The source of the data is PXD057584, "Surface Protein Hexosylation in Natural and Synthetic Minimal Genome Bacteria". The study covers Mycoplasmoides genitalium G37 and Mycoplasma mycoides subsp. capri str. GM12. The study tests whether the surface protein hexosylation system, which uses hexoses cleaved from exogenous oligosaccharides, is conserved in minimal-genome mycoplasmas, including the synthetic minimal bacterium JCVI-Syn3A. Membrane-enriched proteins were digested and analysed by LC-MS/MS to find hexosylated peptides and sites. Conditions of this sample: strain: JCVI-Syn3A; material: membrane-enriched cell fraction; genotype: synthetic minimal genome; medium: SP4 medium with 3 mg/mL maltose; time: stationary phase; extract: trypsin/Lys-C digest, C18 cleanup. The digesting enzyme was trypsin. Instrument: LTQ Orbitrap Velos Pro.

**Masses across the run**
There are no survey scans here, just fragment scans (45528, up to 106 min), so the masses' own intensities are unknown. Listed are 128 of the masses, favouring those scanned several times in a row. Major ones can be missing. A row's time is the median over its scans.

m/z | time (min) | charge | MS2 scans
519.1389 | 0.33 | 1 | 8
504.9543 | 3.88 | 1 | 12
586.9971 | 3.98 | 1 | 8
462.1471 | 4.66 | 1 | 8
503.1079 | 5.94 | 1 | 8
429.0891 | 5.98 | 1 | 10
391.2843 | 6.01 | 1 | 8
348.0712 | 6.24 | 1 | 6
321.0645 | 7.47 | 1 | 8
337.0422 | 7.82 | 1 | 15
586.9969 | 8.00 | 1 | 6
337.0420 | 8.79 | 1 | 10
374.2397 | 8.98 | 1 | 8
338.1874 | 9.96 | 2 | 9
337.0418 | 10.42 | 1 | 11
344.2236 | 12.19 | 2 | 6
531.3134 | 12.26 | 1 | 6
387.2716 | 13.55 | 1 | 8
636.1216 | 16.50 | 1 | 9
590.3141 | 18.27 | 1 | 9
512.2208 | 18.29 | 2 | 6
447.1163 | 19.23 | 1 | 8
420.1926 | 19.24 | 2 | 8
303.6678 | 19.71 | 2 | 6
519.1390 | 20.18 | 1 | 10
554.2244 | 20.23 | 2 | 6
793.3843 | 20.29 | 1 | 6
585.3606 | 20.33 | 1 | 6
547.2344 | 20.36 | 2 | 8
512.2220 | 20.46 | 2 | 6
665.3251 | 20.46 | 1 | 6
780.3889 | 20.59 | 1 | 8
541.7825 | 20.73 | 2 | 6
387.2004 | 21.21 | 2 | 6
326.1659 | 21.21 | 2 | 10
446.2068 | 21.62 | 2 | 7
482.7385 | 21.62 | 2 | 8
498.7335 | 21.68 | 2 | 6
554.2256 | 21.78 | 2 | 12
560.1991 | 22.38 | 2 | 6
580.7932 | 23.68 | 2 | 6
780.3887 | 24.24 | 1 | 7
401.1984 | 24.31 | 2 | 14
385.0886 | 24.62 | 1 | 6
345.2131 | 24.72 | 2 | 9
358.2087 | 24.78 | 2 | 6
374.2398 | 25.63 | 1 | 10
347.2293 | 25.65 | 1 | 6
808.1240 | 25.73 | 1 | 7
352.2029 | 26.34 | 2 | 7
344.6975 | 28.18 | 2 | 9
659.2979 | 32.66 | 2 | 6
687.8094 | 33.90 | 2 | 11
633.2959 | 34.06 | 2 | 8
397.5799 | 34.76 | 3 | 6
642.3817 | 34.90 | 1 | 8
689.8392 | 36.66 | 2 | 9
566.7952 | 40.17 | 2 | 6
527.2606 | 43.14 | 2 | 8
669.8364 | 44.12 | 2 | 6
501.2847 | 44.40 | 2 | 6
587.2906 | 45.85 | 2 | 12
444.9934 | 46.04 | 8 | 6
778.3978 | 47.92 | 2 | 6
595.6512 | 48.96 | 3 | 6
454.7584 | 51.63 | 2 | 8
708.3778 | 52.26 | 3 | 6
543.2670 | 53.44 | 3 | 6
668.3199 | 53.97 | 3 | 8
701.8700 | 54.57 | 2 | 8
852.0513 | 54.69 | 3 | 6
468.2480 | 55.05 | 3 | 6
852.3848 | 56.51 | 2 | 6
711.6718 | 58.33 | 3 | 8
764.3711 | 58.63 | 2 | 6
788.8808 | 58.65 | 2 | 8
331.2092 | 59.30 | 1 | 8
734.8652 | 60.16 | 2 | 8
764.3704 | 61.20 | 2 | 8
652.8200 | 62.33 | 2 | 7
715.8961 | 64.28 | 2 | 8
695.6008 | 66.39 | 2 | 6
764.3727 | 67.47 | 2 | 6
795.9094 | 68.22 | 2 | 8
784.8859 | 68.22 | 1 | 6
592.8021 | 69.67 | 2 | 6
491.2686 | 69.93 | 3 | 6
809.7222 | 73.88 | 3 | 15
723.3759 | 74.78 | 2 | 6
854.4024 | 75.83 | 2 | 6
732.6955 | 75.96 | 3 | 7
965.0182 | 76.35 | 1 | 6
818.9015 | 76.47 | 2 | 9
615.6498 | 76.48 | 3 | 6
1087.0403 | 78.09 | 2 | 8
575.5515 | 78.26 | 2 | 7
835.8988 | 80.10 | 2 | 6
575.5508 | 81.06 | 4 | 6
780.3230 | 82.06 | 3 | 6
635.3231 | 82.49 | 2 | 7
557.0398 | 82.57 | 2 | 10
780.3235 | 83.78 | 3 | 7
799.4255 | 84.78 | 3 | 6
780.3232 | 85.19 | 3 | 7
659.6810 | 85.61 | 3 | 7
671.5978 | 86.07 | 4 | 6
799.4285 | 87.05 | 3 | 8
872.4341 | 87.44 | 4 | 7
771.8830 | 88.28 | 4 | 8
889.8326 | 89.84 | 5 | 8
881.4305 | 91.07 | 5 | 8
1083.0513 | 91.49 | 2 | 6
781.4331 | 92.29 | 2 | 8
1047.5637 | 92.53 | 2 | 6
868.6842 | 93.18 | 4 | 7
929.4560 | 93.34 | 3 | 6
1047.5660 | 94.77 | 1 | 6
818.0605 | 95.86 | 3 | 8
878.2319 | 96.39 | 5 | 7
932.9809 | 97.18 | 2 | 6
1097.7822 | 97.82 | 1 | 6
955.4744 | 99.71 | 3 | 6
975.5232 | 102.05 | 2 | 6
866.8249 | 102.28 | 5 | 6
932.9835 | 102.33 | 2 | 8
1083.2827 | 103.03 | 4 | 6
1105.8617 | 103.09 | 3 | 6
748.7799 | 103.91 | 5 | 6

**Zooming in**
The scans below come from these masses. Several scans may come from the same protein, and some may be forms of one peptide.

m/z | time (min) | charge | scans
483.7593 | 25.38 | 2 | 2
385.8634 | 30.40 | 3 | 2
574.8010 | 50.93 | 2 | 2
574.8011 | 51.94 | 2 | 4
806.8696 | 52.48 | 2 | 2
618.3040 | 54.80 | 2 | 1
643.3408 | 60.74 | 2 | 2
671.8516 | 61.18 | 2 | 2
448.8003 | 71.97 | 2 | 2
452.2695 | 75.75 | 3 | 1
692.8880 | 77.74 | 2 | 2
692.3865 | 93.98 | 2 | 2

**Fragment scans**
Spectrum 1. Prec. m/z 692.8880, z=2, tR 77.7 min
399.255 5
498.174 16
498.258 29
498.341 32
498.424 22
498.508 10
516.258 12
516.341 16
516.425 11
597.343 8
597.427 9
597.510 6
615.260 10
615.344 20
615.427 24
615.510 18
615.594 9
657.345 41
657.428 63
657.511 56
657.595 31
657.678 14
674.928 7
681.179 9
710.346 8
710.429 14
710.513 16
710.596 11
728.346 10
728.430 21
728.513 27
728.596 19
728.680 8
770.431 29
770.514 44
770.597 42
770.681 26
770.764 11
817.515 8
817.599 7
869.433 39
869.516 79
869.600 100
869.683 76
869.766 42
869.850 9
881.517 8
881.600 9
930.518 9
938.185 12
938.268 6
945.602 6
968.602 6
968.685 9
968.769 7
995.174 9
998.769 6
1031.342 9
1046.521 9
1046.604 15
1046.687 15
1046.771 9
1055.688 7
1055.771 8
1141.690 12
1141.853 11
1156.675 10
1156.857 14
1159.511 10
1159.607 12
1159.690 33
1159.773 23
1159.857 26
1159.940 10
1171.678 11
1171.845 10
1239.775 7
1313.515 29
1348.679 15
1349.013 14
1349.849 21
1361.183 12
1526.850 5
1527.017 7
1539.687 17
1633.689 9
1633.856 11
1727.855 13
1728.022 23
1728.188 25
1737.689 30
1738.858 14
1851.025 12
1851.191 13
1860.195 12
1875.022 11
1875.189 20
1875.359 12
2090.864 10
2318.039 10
Top hit: DITSVVLPNADLK, fairly confident
Protein: Cytidylate kinase (cmk, Q6MTJ7, Mycoplasma mycoides)
Ion assignments:
m/z 657.345: y_6
m/z 770.431: y_7
m/z 869.516: y_8
m/z 968.602: y_9
m/z 1156.675: y_11
m/z 516.258: b_5
m/z 615.344: b_6
m/z 728.430: b_7
m/z 498.258: b_5-H2O
m/z 597.343: b_6-H2O
m/z 710.429: b_7-H2O

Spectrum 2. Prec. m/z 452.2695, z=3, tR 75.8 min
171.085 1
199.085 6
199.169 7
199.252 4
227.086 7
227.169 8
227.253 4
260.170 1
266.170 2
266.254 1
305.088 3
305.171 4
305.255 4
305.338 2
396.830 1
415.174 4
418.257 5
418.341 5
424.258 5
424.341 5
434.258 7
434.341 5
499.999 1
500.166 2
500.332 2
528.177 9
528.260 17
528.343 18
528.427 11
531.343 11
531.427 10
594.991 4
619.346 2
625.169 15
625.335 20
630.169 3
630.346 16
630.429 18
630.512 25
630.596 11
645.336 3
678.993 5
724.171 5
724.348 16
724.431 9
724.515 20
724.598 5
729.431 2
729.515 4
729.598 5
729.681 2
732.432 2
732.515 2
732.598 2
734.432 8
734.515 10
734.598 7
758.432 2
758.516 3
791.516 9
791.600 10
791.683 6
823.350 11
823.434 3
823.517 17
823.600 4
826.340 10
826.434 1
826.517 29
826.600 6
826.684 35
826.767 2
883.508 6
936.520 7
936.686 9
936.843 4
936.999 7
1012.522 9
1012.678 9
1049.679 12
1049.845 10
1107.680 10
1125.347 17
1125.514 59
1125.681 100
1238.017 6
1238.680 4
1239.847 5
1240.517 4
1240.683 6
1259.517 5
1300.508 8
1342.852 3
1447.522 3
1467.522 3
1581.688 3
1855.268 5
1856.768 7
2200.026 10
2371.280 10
Top hit: HYNIPVVIIGTK with an M+1 precursor, fairly confident
Protein: Probable GTP-binding protein EngB (engB, Q6MTV5, Mycoplasma mycoides)
Ion assignments:
m/z 305.171: y_3
m/z 418.257: y_4
m/z 531.343: y_5
m/z 266.170: y_5^2
m/z 630.429: y_6
m/z 729.515: y_7
m/z 826.517: y_8
m/z 415.174: b_3
m/z 528.260: b_4
m/z 724.348: b_6
m/z 823.434: b_7
m/z 936.520: b_8
m/z 199.085: b_3-H2O^2

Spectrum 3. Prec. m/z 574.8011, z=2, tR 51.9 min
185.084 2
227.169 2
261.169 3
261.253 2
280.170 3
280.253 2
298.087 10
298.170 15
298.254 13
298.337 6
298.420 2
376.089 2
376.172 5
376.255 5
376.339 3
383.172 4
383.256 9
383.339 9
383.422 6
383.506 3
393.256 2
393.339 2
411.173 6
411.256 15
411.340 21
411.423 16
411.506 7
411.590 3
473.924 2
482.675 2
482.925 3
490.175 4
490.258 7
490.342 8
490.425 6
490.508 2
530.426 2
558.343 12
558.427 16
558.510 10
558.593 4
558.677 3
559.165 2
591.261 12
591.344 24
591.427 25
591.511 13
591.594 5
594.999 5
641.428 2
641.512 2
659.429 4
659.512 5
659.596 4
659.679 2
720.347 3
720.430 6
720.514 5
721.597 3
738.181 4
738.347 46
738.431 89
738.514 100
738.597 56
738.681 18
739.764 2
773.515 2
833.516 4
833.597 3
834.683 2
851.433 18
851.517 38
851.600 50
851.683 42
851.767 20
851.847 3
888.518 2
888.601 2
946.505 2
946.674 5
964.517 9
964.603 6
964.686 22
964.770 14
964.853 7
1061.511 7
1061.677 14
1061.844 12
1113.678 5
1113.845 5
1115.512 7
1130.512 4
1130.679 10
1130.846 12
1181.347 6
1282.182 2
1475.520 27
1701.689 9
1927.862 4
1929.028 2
Top hit: SPIIFTNN[Deamidated]GGK, leaning
Protein: Glucose-specific phosphotransferase enzyme IIA component (crr, A0AAE2EJD7, Mycoplasma mycoides), if the peptide is right
Ion assignments:
m/z 376.172: y_4
m/z 591.261: y_6
m/z 738.347: y_7
m/z 851.433: y_8
m/z 964.517: y_9
m/z 298.170: b_3
m/z 411.256: b_4
m/z 558.343: b_5
m/z 720.347: y_7-H2O
m/z 946.505: y_9-H2O
m/z 280.170: b_3-H2O
m/z 393.256: b_4-H2O

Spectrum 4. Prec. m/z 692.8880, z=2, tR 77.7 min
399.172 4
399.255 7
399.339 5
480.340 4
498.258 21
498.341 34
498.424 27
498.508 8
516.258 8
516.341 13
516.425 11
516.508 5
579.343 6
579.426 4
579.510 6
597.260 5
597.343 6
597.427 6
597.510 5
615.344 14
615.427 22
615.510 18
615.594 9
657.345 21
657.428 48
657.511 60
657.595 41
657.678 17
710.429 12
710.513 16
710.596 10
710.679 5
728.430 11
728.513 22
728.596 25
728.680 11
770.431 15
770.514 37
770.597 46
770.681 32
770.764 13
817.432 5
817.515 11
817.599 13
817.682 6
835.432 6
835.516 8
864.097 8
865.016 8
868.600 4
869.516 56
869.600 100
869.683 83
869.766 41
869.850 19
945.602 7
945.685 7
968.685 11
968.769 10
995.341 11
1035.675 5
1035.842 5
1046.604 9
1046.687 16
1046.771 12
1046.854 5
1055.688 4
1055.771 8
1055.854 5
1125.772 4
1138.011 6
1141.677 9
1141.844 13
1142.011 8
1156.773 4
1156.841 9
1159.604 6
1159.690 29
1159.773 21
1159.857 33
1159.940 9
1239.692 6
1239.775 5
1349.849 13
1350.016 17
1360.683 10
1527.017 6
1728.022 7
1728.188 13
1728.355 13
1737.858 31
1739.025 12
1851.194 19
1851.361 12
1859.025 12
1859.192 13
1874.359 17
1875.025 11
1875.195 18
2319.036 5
Same precursor as scan 1 and at about the same time. Shared peaks include scan 1's b_5, b_6, b_7, y_6, y_7 and y_8.
Top hit: DITSVVLPNADLK, fairly confident
Protein: Cytidylate kinase (cmk, Q6MTJ7, Mycoplasma mycoides)
Ion assignments:
m/z 657.345: y_6
m/z 770.431: y_7
m/z 869.516: y_8
m/z 516.258: b_5
m/z 615.344: b_6
m/z 728.430: b_7
m/z 399.172: b_4-H2O
m/z 498.258: b_5-H2O
m/z 597.343: b_6-H2O
m/z 710.429: b_7-H2O

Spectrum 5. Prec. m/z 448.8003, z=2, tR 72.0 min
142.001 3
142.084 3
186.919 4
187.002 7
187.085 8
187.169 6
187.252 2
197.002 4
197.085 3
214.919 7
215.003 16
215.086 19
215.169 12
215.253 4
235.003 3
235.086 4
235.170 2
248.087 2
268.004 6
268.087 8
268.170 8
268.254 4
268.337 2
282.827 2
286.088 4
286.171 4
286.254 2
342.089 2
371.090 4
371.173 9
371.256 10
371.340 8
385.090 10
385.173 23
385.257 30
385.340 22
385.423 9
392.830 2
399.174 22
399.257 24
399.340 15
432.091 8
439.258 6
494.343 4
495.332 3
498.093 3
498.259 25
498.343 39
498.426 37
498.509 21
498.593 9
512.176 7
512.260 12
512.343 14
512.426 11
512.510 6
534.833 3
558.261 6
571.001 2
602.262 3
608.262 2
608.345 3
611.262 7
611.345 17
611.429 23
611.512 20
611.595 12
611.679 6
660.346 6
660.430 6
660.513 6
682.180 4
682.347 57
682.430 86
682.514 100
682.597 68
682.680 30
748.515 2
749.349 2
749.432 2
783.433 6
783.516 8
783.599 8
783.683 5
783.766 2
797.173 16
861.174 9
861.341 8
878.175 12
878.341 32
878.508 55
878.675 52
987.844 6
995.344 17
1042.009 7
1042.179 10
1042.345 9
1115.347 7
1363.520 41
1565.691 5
Top hit: ITAILPLR, fairly confident
Protein: DNA topoisomerase (ATP-hydrolyzing) (gyrA, Q6MUM1, Mycoplasma mycoides)
Ion assignments:
m/z 385.257: y_3
m/z 498.343: y_4
m/z 611.429: y_5
m/z 783.516: y_7
m/z 286.171: b_3
m/z 399.257: b_4
m/z 512.343: b_5
m/z 268.170: b_3-H2O
m/z 494.343: b_5-H2O

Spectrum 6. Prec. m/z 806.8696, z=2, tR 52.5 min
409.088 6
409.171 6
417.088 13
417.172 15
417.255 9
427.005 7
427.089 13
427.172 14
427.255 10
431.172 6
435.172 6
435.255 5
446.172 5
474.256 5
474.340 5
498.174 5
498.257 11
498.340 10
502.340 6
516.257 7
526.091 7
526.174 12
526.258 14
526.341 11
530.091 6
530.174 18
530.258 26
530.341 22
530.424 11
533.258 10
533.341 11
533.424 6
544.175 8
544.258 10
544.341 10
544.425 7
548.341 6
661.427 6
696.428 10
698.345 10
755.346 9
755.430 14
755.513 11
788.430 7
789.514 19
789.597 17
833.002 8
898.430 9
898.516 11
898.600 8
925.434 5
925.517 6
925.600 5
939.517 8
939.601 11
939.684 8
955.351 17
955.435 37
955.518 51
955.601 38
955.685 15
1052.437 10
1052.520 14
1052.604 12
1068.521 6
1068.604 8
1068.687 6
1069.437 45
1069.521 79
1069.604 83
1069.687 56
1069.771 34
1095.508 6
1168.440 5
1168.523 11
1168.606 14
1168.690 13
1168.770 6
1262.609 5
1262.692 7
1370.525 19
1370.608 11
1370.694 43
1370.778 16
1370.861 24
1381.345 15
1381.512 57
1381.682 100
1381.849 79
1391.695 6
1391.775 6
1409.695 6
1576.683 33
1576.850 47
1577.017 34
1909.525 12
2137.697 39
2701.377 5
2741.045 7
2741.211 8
Top hit: EISDVNGSDYSLEGK, fairly confident
Protein: OB-fold nucleic acid binding domain protein (TS59_0545, A0AAE2EI10, Mycoplasma mycoides)
Ion assignments:
m/z 898.430: y_8
m/z 955.435: y_9
m/z 1069.521: y_10
m/z 1168.523: y_11
m/z 1370.608: y_13
m/z 544.258: b_5
m/z 516.257: y_5-NH3
m/z 1052.437: y_10-NH3
m/z 427.172: b_4-H2O
m/z 526.258: b_5-H2O

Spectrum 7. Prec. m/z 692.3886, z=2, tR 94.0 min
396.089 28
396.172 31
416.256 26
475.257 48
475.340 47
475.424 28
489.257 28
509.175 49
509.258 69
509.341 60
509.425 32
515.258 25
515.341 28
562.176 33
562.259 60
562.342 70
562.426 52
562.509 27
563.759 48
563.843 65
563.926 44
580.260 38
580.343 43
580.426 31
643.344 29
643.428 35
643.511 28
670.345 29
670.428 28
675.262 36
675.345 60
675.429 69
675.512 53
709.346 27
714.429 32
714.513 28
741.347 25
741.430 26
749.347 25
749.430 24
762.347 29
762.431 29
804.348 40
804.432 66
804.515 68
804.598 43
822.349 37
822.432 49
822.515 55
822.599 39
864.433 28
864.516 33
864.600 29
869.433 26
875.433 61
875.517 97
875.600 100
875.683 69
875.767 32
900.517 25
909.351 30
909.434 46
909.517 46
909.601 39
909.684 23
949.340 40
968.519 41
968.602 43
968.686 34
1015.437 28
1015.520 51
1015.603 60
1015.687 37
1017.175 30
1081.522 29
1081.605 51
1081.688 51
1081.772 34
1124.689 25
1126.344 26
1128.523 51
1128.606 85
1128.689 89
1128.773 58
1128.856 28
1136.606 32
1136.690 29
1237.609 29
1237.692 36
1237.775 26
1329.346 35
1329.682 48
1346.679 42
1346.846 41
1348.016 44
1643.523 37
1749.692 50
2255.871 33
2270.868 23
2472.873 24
Top hit: [Carbamidomethyl]-VVIDWAQVLQR, doubtful
Protein: Dihydrolipoyl dehydrogenase (lpdA, A0AAE2EIN0, Mycoplasma mycoides), if the peptide is right
Ion assignments:
m/z 416.256: y_3
m/z 515.341: y_4
m/z 714.429: y_6
m/z 900.517: y_7
m/z 1015.520: y_8
m/z 1128.606: y_9
m/z 670.345: b_5
m/z 869.433: b_7
m/z 968.519: b_8
m/z 1081.605: b_9

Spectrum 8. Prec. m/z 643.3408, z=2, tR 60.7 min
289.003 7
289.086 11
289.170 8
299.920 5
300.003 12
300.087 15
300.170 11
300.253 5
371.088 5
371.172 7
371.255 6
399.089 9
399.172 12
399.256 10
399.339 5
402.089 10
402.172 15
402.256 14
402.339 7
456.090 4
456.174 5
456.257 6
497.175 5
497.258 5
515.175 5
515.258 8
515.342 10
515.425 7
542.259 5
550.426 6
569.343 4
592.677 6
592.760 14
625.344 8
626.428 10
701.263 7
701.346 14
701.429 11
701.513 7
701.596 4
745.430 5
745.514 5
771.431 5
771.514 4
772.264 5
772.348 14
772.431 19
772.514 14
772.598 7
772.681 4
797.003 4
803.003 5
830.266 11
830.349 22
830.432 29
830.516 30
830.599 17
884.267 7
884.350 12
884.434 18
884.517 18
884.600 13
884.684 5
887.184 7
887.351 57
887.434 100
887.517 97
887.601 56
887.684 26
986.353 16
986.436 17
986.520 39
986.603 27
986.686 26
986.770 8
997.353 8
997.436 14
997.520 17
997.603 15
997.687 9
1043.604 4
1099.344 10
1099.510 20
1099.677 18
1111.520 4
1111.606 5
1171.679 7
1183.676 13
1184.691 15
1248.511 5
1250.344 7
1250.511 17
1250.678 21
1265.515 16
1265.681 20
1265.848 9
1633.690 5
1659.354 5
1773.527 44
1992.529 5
Top hit: ADIVGGEELINR, confident
Protein: Large ribosomal subunit protein uL1 (rplA, Q6MRY7, Mycoplasma mycoides)
Ion assignments:
m/z 289.170: y_2
m/z 402.256: y_3
m/z 515.342: y_4
m/z 830.432: y_7
m/z 887.434: y_8
m/z 986.520: y_9
m/z 300.170: b_3
m/z 456.257: b_5
m/z 884.434: b_9
m/z 997.520: b_10
m/z 1111.606: b_11

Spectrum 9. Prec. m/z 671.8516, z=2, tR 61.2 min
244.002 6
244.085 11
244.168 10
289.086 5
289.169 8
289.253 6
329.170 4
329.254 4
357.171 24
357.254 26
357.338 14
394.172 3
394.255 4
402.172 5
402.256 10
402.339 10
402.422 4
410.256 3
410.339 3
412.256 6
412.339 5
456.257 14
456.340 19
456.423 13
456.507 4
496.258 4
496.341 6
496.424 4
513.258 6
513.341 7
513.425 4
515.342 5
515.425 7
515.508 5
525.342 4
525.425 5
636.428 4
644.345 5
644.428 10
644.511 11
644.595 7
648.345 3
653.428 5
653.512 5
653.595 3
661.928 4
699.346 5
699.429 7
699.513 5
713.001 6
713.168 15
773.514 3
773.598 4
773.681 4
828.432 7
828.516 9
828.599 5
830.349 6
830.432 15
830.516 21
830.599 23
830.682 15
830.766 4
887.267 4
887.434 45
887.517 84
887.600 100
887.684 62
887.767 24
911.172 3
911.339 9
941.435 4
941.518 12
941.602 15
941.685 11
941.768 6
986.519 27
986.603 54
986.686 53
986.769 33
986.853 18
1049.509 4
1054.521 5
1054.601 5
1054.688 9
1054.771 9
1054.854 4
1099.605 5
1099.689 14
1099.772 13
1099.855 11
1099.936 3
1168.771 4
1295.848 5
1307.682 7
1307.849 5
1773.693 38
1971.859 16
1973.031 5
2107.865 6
Top hit: [Carbamidomethyl]-ADIVGGEELINR, tentative; alternatively AD[Carbamidomethyl]IVGGEELINR, doubtful
Protein: Large ribosomal subunit protein uL1 (rplA, Q6MRY7, Mycoplasma mycoides), if the peptide is right
Ion assignments, assuming the first:
m/z 289.169: y_2
m/z 402.256: y_3
m/z 515.342: y_4
m/z 644.345: y_5
m/z 830.432: y_7
m/z 887.434: y_8
m/z 986.519: y_9
m/z 1099.605: y_10
m/z 244.085: b_2
m/z 357.171: b_3
m/z 456.257: b_4
m/z 513.258: b_5
m/z 699.346: b_7
m/z 941.435: b_9
m/z 1054.521: b_10
m/z 329.170: a_3

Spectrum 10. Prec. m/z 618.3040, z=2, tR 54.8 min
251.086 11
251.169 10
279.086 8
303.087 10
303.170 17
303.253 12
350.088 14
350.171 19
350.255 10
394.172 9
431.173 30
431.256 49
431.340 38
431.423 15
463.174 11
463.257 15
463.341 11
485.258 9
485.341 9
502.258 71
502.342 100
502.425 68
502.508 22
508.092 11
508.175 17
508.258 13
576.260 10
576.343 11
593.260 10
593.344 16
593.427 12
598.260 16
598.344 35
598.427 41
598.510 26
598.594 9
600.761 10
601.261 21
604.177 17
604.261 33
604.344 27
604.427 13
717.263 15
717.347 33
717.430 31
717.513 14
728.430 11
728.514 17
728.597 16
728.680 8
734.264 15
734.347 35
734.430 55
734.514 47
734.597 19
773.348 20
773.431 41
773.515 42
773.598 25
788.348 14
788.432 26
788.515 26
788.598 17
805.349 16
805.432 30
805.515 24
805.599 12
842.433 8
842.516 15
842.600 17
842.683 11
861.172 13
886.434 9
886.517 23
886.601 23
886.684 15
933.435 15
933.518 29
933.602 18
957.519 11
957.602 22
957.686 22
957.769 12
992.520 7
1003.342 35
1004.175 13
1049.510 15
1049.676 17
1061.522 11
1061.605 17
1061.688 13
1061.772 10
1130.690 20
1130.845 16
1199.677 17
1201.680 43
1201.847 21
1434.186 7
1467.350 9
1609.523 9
Top hit: DYDNILAQQR, fairly confident
Protein: Protein translocase subunit SecA (secA, Q6MUE3, Mycoplasma mycoides)
Ion assignments:
m/z 303.170: y_2
m/z 502.258: y_4
m/z 728.430: y_6
m/z 842.516: y_7
m/z 957.519: y_8
m/z 508.175: b_4
m/z 734.347: b_6
m/z 805.349: b_7
m/z 933.435: b_8
m/z 1061.522: b_9
m/z 485.258: y_4-NH3
m/z 598.344: y_5-NH3
m/z 788.348: b_7-NH3

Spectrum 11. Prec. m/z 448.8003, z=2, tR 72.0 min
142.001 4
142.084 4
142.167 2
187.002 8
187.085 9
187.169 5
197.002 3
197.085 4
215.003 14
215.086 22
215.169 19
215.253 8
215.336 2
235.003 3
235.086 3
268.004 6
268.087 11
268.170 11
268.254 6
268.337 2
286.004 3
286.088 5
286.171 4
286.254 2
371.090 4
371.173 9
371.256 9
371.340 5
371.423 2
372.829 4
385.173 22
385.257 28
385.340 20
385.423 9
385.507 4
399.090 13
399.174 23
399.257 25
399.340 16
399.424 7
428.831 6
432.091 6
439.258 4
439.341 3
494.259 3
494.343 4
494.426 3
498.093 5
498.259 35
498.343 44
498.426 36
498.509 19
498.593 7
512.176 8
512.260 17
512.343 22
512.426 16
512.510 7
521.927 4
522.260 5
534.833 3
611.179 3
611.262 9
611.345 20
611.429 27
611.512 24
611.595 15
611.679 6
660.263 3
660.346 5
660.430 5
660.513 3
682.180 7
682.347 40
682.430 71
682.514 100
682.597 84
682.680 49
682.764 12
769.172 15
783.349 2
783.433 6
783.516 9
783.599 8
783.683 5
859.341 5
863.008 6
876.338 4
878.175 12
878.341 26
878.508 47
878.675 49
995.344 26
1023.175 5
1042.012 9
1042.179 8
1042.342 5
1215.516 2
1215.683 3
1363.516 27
The same precursor as scan 5 and at about the same time. The peaks in common include that scan's b_3, b_4, b_5, y_3, y_4, y_5 and y_7.
Top hit: ITAILPLR, fairly confident
Protein: DNA topoisomerase (ATP-hydrolyzing) (gyrA, Q6MUM1, Mycoplasma mycoides)
Ion assignments:
m/z 385.257: y_3
m/z 498.343: y_4
m/z 611.429: y_5
m/z 783.516: y_7
m/z 286.171: b_3
m/z 399.257: b_4
m/z 512.343: b_5
m/z 268.170: b_3-H2O
m/z 494.343: b_5-H2O

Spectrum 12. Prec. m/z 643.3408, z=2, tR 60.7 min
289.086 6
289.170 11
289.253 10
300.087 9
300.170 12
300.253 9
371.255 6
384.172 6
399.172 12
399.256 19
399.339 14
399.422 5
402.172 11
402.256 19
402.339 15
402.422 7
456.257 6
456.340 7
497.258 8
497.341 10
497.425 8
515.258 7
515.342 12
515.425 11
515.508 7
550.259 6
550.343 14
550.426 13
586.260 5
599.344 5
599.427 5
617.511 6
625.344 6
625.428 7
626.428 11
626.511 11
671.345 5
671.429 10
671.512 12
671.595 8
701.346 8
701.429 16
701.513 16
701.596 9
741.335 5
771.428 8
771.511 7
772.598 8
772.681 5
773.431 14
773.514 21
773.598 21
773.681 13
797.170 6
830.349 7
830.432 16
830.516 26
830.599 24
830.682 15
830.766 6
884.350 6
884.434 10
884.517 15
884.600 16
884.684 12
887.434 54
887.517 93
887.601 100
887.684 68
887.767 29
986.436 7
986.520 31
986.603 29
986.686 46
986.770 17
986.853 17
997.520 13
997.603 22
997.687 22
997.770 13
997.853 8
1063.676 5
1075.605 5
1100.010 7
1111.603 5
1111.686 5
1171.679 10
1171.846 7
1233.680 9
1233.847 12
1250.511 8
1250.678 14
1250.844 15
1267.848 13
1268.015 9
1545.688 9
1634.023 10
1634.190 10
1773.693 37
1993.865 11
The same precursor as scan 8 and at about the same time. Shared peaks include scan 8's b_10, b_11, y_2, y_3, y_4, y_7, y_8 and y_9.
Top hit: ADIVGGEELINR, fairly confident
Protein: Large ribosomal subunit protein uL1 (rplA, Q6MRY7, Mycoplasma mycoides)
Ion assignments:
m/z 289.170: y_2
m/z 402.256: y_3
m/z 515.342: y_4
m/z 773.431: y_6
m/z 830.432: y_7
m/z 887.434: y_8
m/z 986.520: y_9
m/z 300.170: b_3
m/z 456.257: b_5
m/z 884.434: b_9
m/z 997.520: b_10
m/z 1111.603: b_11
m/z 599.344: y_11-NH3^2

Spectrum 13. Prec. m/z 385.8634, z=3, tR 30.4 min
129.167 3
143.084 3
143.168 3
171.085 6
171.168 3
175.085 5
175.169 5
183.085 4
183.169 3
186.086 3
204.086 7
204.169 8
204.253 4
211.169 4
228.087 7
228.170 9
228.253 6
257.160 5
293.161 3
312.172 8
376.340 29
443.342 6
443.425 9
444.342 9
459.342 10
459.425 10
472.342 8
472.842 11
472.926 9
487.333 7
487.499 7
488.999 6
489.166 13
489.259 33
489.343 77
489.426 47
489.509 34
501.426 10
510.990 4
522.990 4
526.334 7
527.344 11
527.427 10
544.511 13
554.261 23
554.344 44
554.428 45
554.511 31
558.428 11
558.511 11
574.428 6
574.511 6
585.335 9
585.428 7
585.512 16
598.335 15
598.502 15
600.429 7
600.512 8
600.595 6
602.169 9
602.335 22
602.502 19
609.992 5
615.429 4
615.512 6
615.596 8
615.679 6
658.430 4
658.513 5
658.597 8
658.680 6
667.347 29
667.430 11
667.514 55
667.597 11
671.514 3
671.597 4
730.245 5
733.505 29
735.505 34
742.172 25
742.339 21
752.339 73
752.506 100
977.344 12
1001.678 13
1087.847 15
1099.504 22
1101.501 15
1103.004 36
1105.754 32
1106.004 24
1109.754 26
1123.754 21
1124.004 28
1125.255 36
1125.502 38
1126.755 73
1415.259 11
Top hit: unknown

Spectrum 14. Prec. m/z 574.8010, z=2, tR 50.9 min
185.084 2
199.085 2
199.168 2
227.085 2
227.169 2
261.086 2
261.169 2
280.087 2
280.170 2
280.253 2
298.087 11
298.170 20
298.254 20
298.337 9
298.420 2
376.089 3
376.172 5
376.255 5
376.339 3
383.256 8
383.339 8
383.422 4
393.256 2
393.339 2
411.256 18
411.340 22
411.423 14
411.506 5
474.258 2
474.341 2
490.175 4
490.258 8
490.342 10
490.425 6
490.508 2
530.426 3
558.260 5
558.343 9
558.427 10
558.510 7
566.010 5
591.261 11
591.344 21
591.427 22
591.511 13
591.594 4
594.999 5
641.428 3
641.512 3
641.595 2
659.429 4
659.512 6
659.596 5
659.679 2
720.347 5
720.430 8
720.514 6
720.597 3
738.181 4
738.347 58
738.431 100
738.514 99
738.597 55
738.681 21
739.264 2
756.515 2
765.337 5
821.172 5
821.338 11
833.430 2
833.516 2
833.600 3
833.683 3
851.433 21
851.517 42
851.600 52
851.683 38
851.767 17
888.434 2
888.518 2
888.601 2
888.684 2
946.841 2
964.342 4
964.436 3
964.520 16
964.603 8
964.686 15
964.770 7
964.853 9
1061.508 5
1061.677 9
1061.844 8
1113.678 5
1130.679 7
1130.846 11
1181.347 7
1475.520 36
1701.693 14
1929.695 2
Top hit: SPIIFTNN[Deamidated]GGK, fairly confident
Protein: Glucose-specific phosphotransferase enzyme IIA component (crr, A0AAE2EJD7, Mycoplasma mycoides)
Ion assignments:
m/z 376.172: y_4
m/z 591.261: y_6
m/z 738.347: y_7
m/z 851.433: y_8
m/z 964.520: y_9
m/z 185.084: b_2
m/z 298.170: b_3
m/z 411.256: b_4
m/z 558.343: b_5
m/z 888.434: b_8
m/z 720.347: y_7-H2O
m/z 833.430: y_8-H2O
m/z 474.258: y_9-NH3^2
m/z 280.170: b_3-H2O
m/z 393.256: b_4-H2O
m/z 383.256: a_4

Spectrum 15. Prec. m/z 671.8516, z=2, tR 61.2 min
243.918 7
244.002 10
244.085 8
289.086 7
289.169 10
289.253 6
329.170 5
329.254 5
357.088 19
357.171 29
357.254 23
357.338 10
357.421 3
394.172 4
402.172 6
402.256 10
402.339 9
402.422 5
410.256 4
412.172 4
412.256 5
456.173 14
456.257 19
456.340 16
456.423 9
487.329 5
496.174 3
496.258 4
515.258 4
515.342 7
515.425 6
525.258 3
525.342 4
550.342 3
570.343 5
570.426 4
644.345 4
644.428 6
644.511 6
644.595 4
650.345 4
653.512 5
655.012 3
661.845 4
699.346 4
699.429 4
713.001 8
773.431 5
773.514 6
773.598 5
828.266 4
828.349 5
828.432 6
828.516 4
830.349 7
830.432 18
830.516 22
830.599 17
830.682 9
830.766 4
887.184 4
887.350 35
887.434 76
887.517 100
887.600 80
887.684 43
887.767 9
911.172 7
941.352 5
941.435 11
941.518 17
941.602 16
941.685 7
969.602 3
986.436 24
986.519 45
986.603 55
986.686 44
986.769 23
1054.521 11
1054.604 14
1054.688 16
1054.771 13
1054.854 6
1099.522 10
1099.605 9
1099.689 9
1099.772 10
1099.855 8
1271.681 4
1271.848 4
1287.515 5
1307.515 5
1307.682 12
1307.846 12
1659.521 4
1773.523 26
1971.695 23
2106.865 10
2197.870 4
Top hit: AD[Carbamidomethyl]IVGGEELINR, tentative; alternatively [Carbamidomethyl]-ADIVGGEELINR, doubtful
Protein: Large ribosomal subunit protein uL1 (rplA, Q6MRY7, Mycoplasma mycoides), if the peptide is right
Ion assignments, assuming the first:
m/z 289.169: y_2
m/z 402.256: y_3
m/z 515.342: y_4
m/z 773.431: y_6
m/z 830.432: y_7
m/z 887.434: y_8
m/z 986.519: y_9
m/z 1099.605: y_10
m/z 1271.681: y_11
m/z 244.085: b_2
m/z 357.171: b_3
m/z 456.257: b_4
m/z 699.346: b_7
m/z 828.349: b_8
m/z 941.435: b_9
m/z 1054.521: b_10
m/z 329.170: a_3

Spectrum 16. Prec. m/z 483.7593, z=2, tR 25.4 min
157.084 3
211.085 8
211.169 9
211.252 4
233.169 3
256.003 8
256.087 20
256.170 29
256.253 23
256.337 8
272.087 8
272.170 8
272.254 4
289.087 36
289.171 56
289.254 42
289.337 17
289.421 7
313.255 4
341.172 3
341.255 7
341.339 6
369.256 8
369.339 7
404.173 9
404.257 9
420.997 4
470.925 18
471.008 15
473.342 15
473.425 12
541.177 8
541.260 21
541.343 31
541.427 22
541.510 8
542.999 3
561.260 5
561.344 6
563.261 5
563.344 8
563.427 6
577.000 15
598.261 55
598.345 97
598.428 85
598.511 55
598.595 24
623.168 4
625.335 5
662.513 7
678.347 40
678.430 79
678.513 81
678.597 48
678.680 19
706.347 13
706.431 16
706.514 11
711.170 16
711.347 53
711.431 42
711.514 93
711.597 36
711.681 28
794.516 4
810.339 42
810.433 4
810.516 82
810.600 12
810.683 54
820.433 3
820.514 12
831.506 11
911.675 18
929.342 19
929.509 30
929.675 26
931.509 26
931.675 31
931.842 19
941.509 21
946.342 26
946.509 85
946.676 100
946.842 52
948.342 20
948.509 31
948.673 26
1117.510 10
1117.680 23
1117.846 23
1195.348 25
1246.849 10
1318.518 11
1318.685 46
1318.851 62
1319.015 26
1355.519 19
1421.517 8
Top hit: GVVIGHDNR, fairly confident
Protein: Phosphoglucomutase/phosphomannomutase, C-terminal domain protein (TS59_0910, A0AAE2EHG0, Mycoplasma mycoides)
Ion assignments:
m/z 289.171: y_2
m/z 404.173: y_3
m/z 541.260: y_4
m/z 598.261: y_5
m/z 711.347: y_6
m/z 810.433: y_7
m/z 256.170: b_3
m/z 369.256: b_4
m/z 563.344: b_6
m/z 678.347: b_7
m/z 341.255: a_4

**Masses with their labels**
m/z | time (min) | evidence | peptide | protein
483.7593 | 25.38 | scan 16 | GVVIGHDNR | Phosphoglucomutase/phosphomannomutase, C-terminal domain protein (A0AAE2EHG0)
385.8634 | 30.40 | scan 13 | unassigned | -
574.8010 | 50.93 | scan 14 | SPIIFTNN[Deamidated]GGK | crr
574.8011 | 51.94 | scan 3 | SPIIFTNN[Deamidated]GGK (uncertain) | crr, if the peptide is right
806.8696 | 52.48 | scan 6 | EISDVNGSDYSLEGK | OB-fold nucleic acid binding domain protein (A0AAE2EI10)
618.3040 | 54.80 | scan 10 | DYDNILAQQR | secA
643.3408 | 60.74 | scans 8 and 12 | ADIVGGEELINR | rplA
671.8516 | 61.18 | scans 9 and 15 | AD[Carbamidomethyl]IVGGEELINR (only a guess) | rplA, if the peptide is right
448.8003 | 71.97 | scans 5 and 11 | ITAILPLR | gyrA
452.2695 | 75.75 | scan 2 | HYNIPVVIIGTK with an M+1 precursor | engB
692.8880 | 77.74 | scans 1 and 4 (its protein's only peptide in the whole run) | DITSVVLPNADLK | cmk (rests on one peptide)
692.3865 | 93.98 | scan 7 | [Carbamidomethyl]-VVIDWAQVLQR (only a guess) | lpdA, if the peptide is right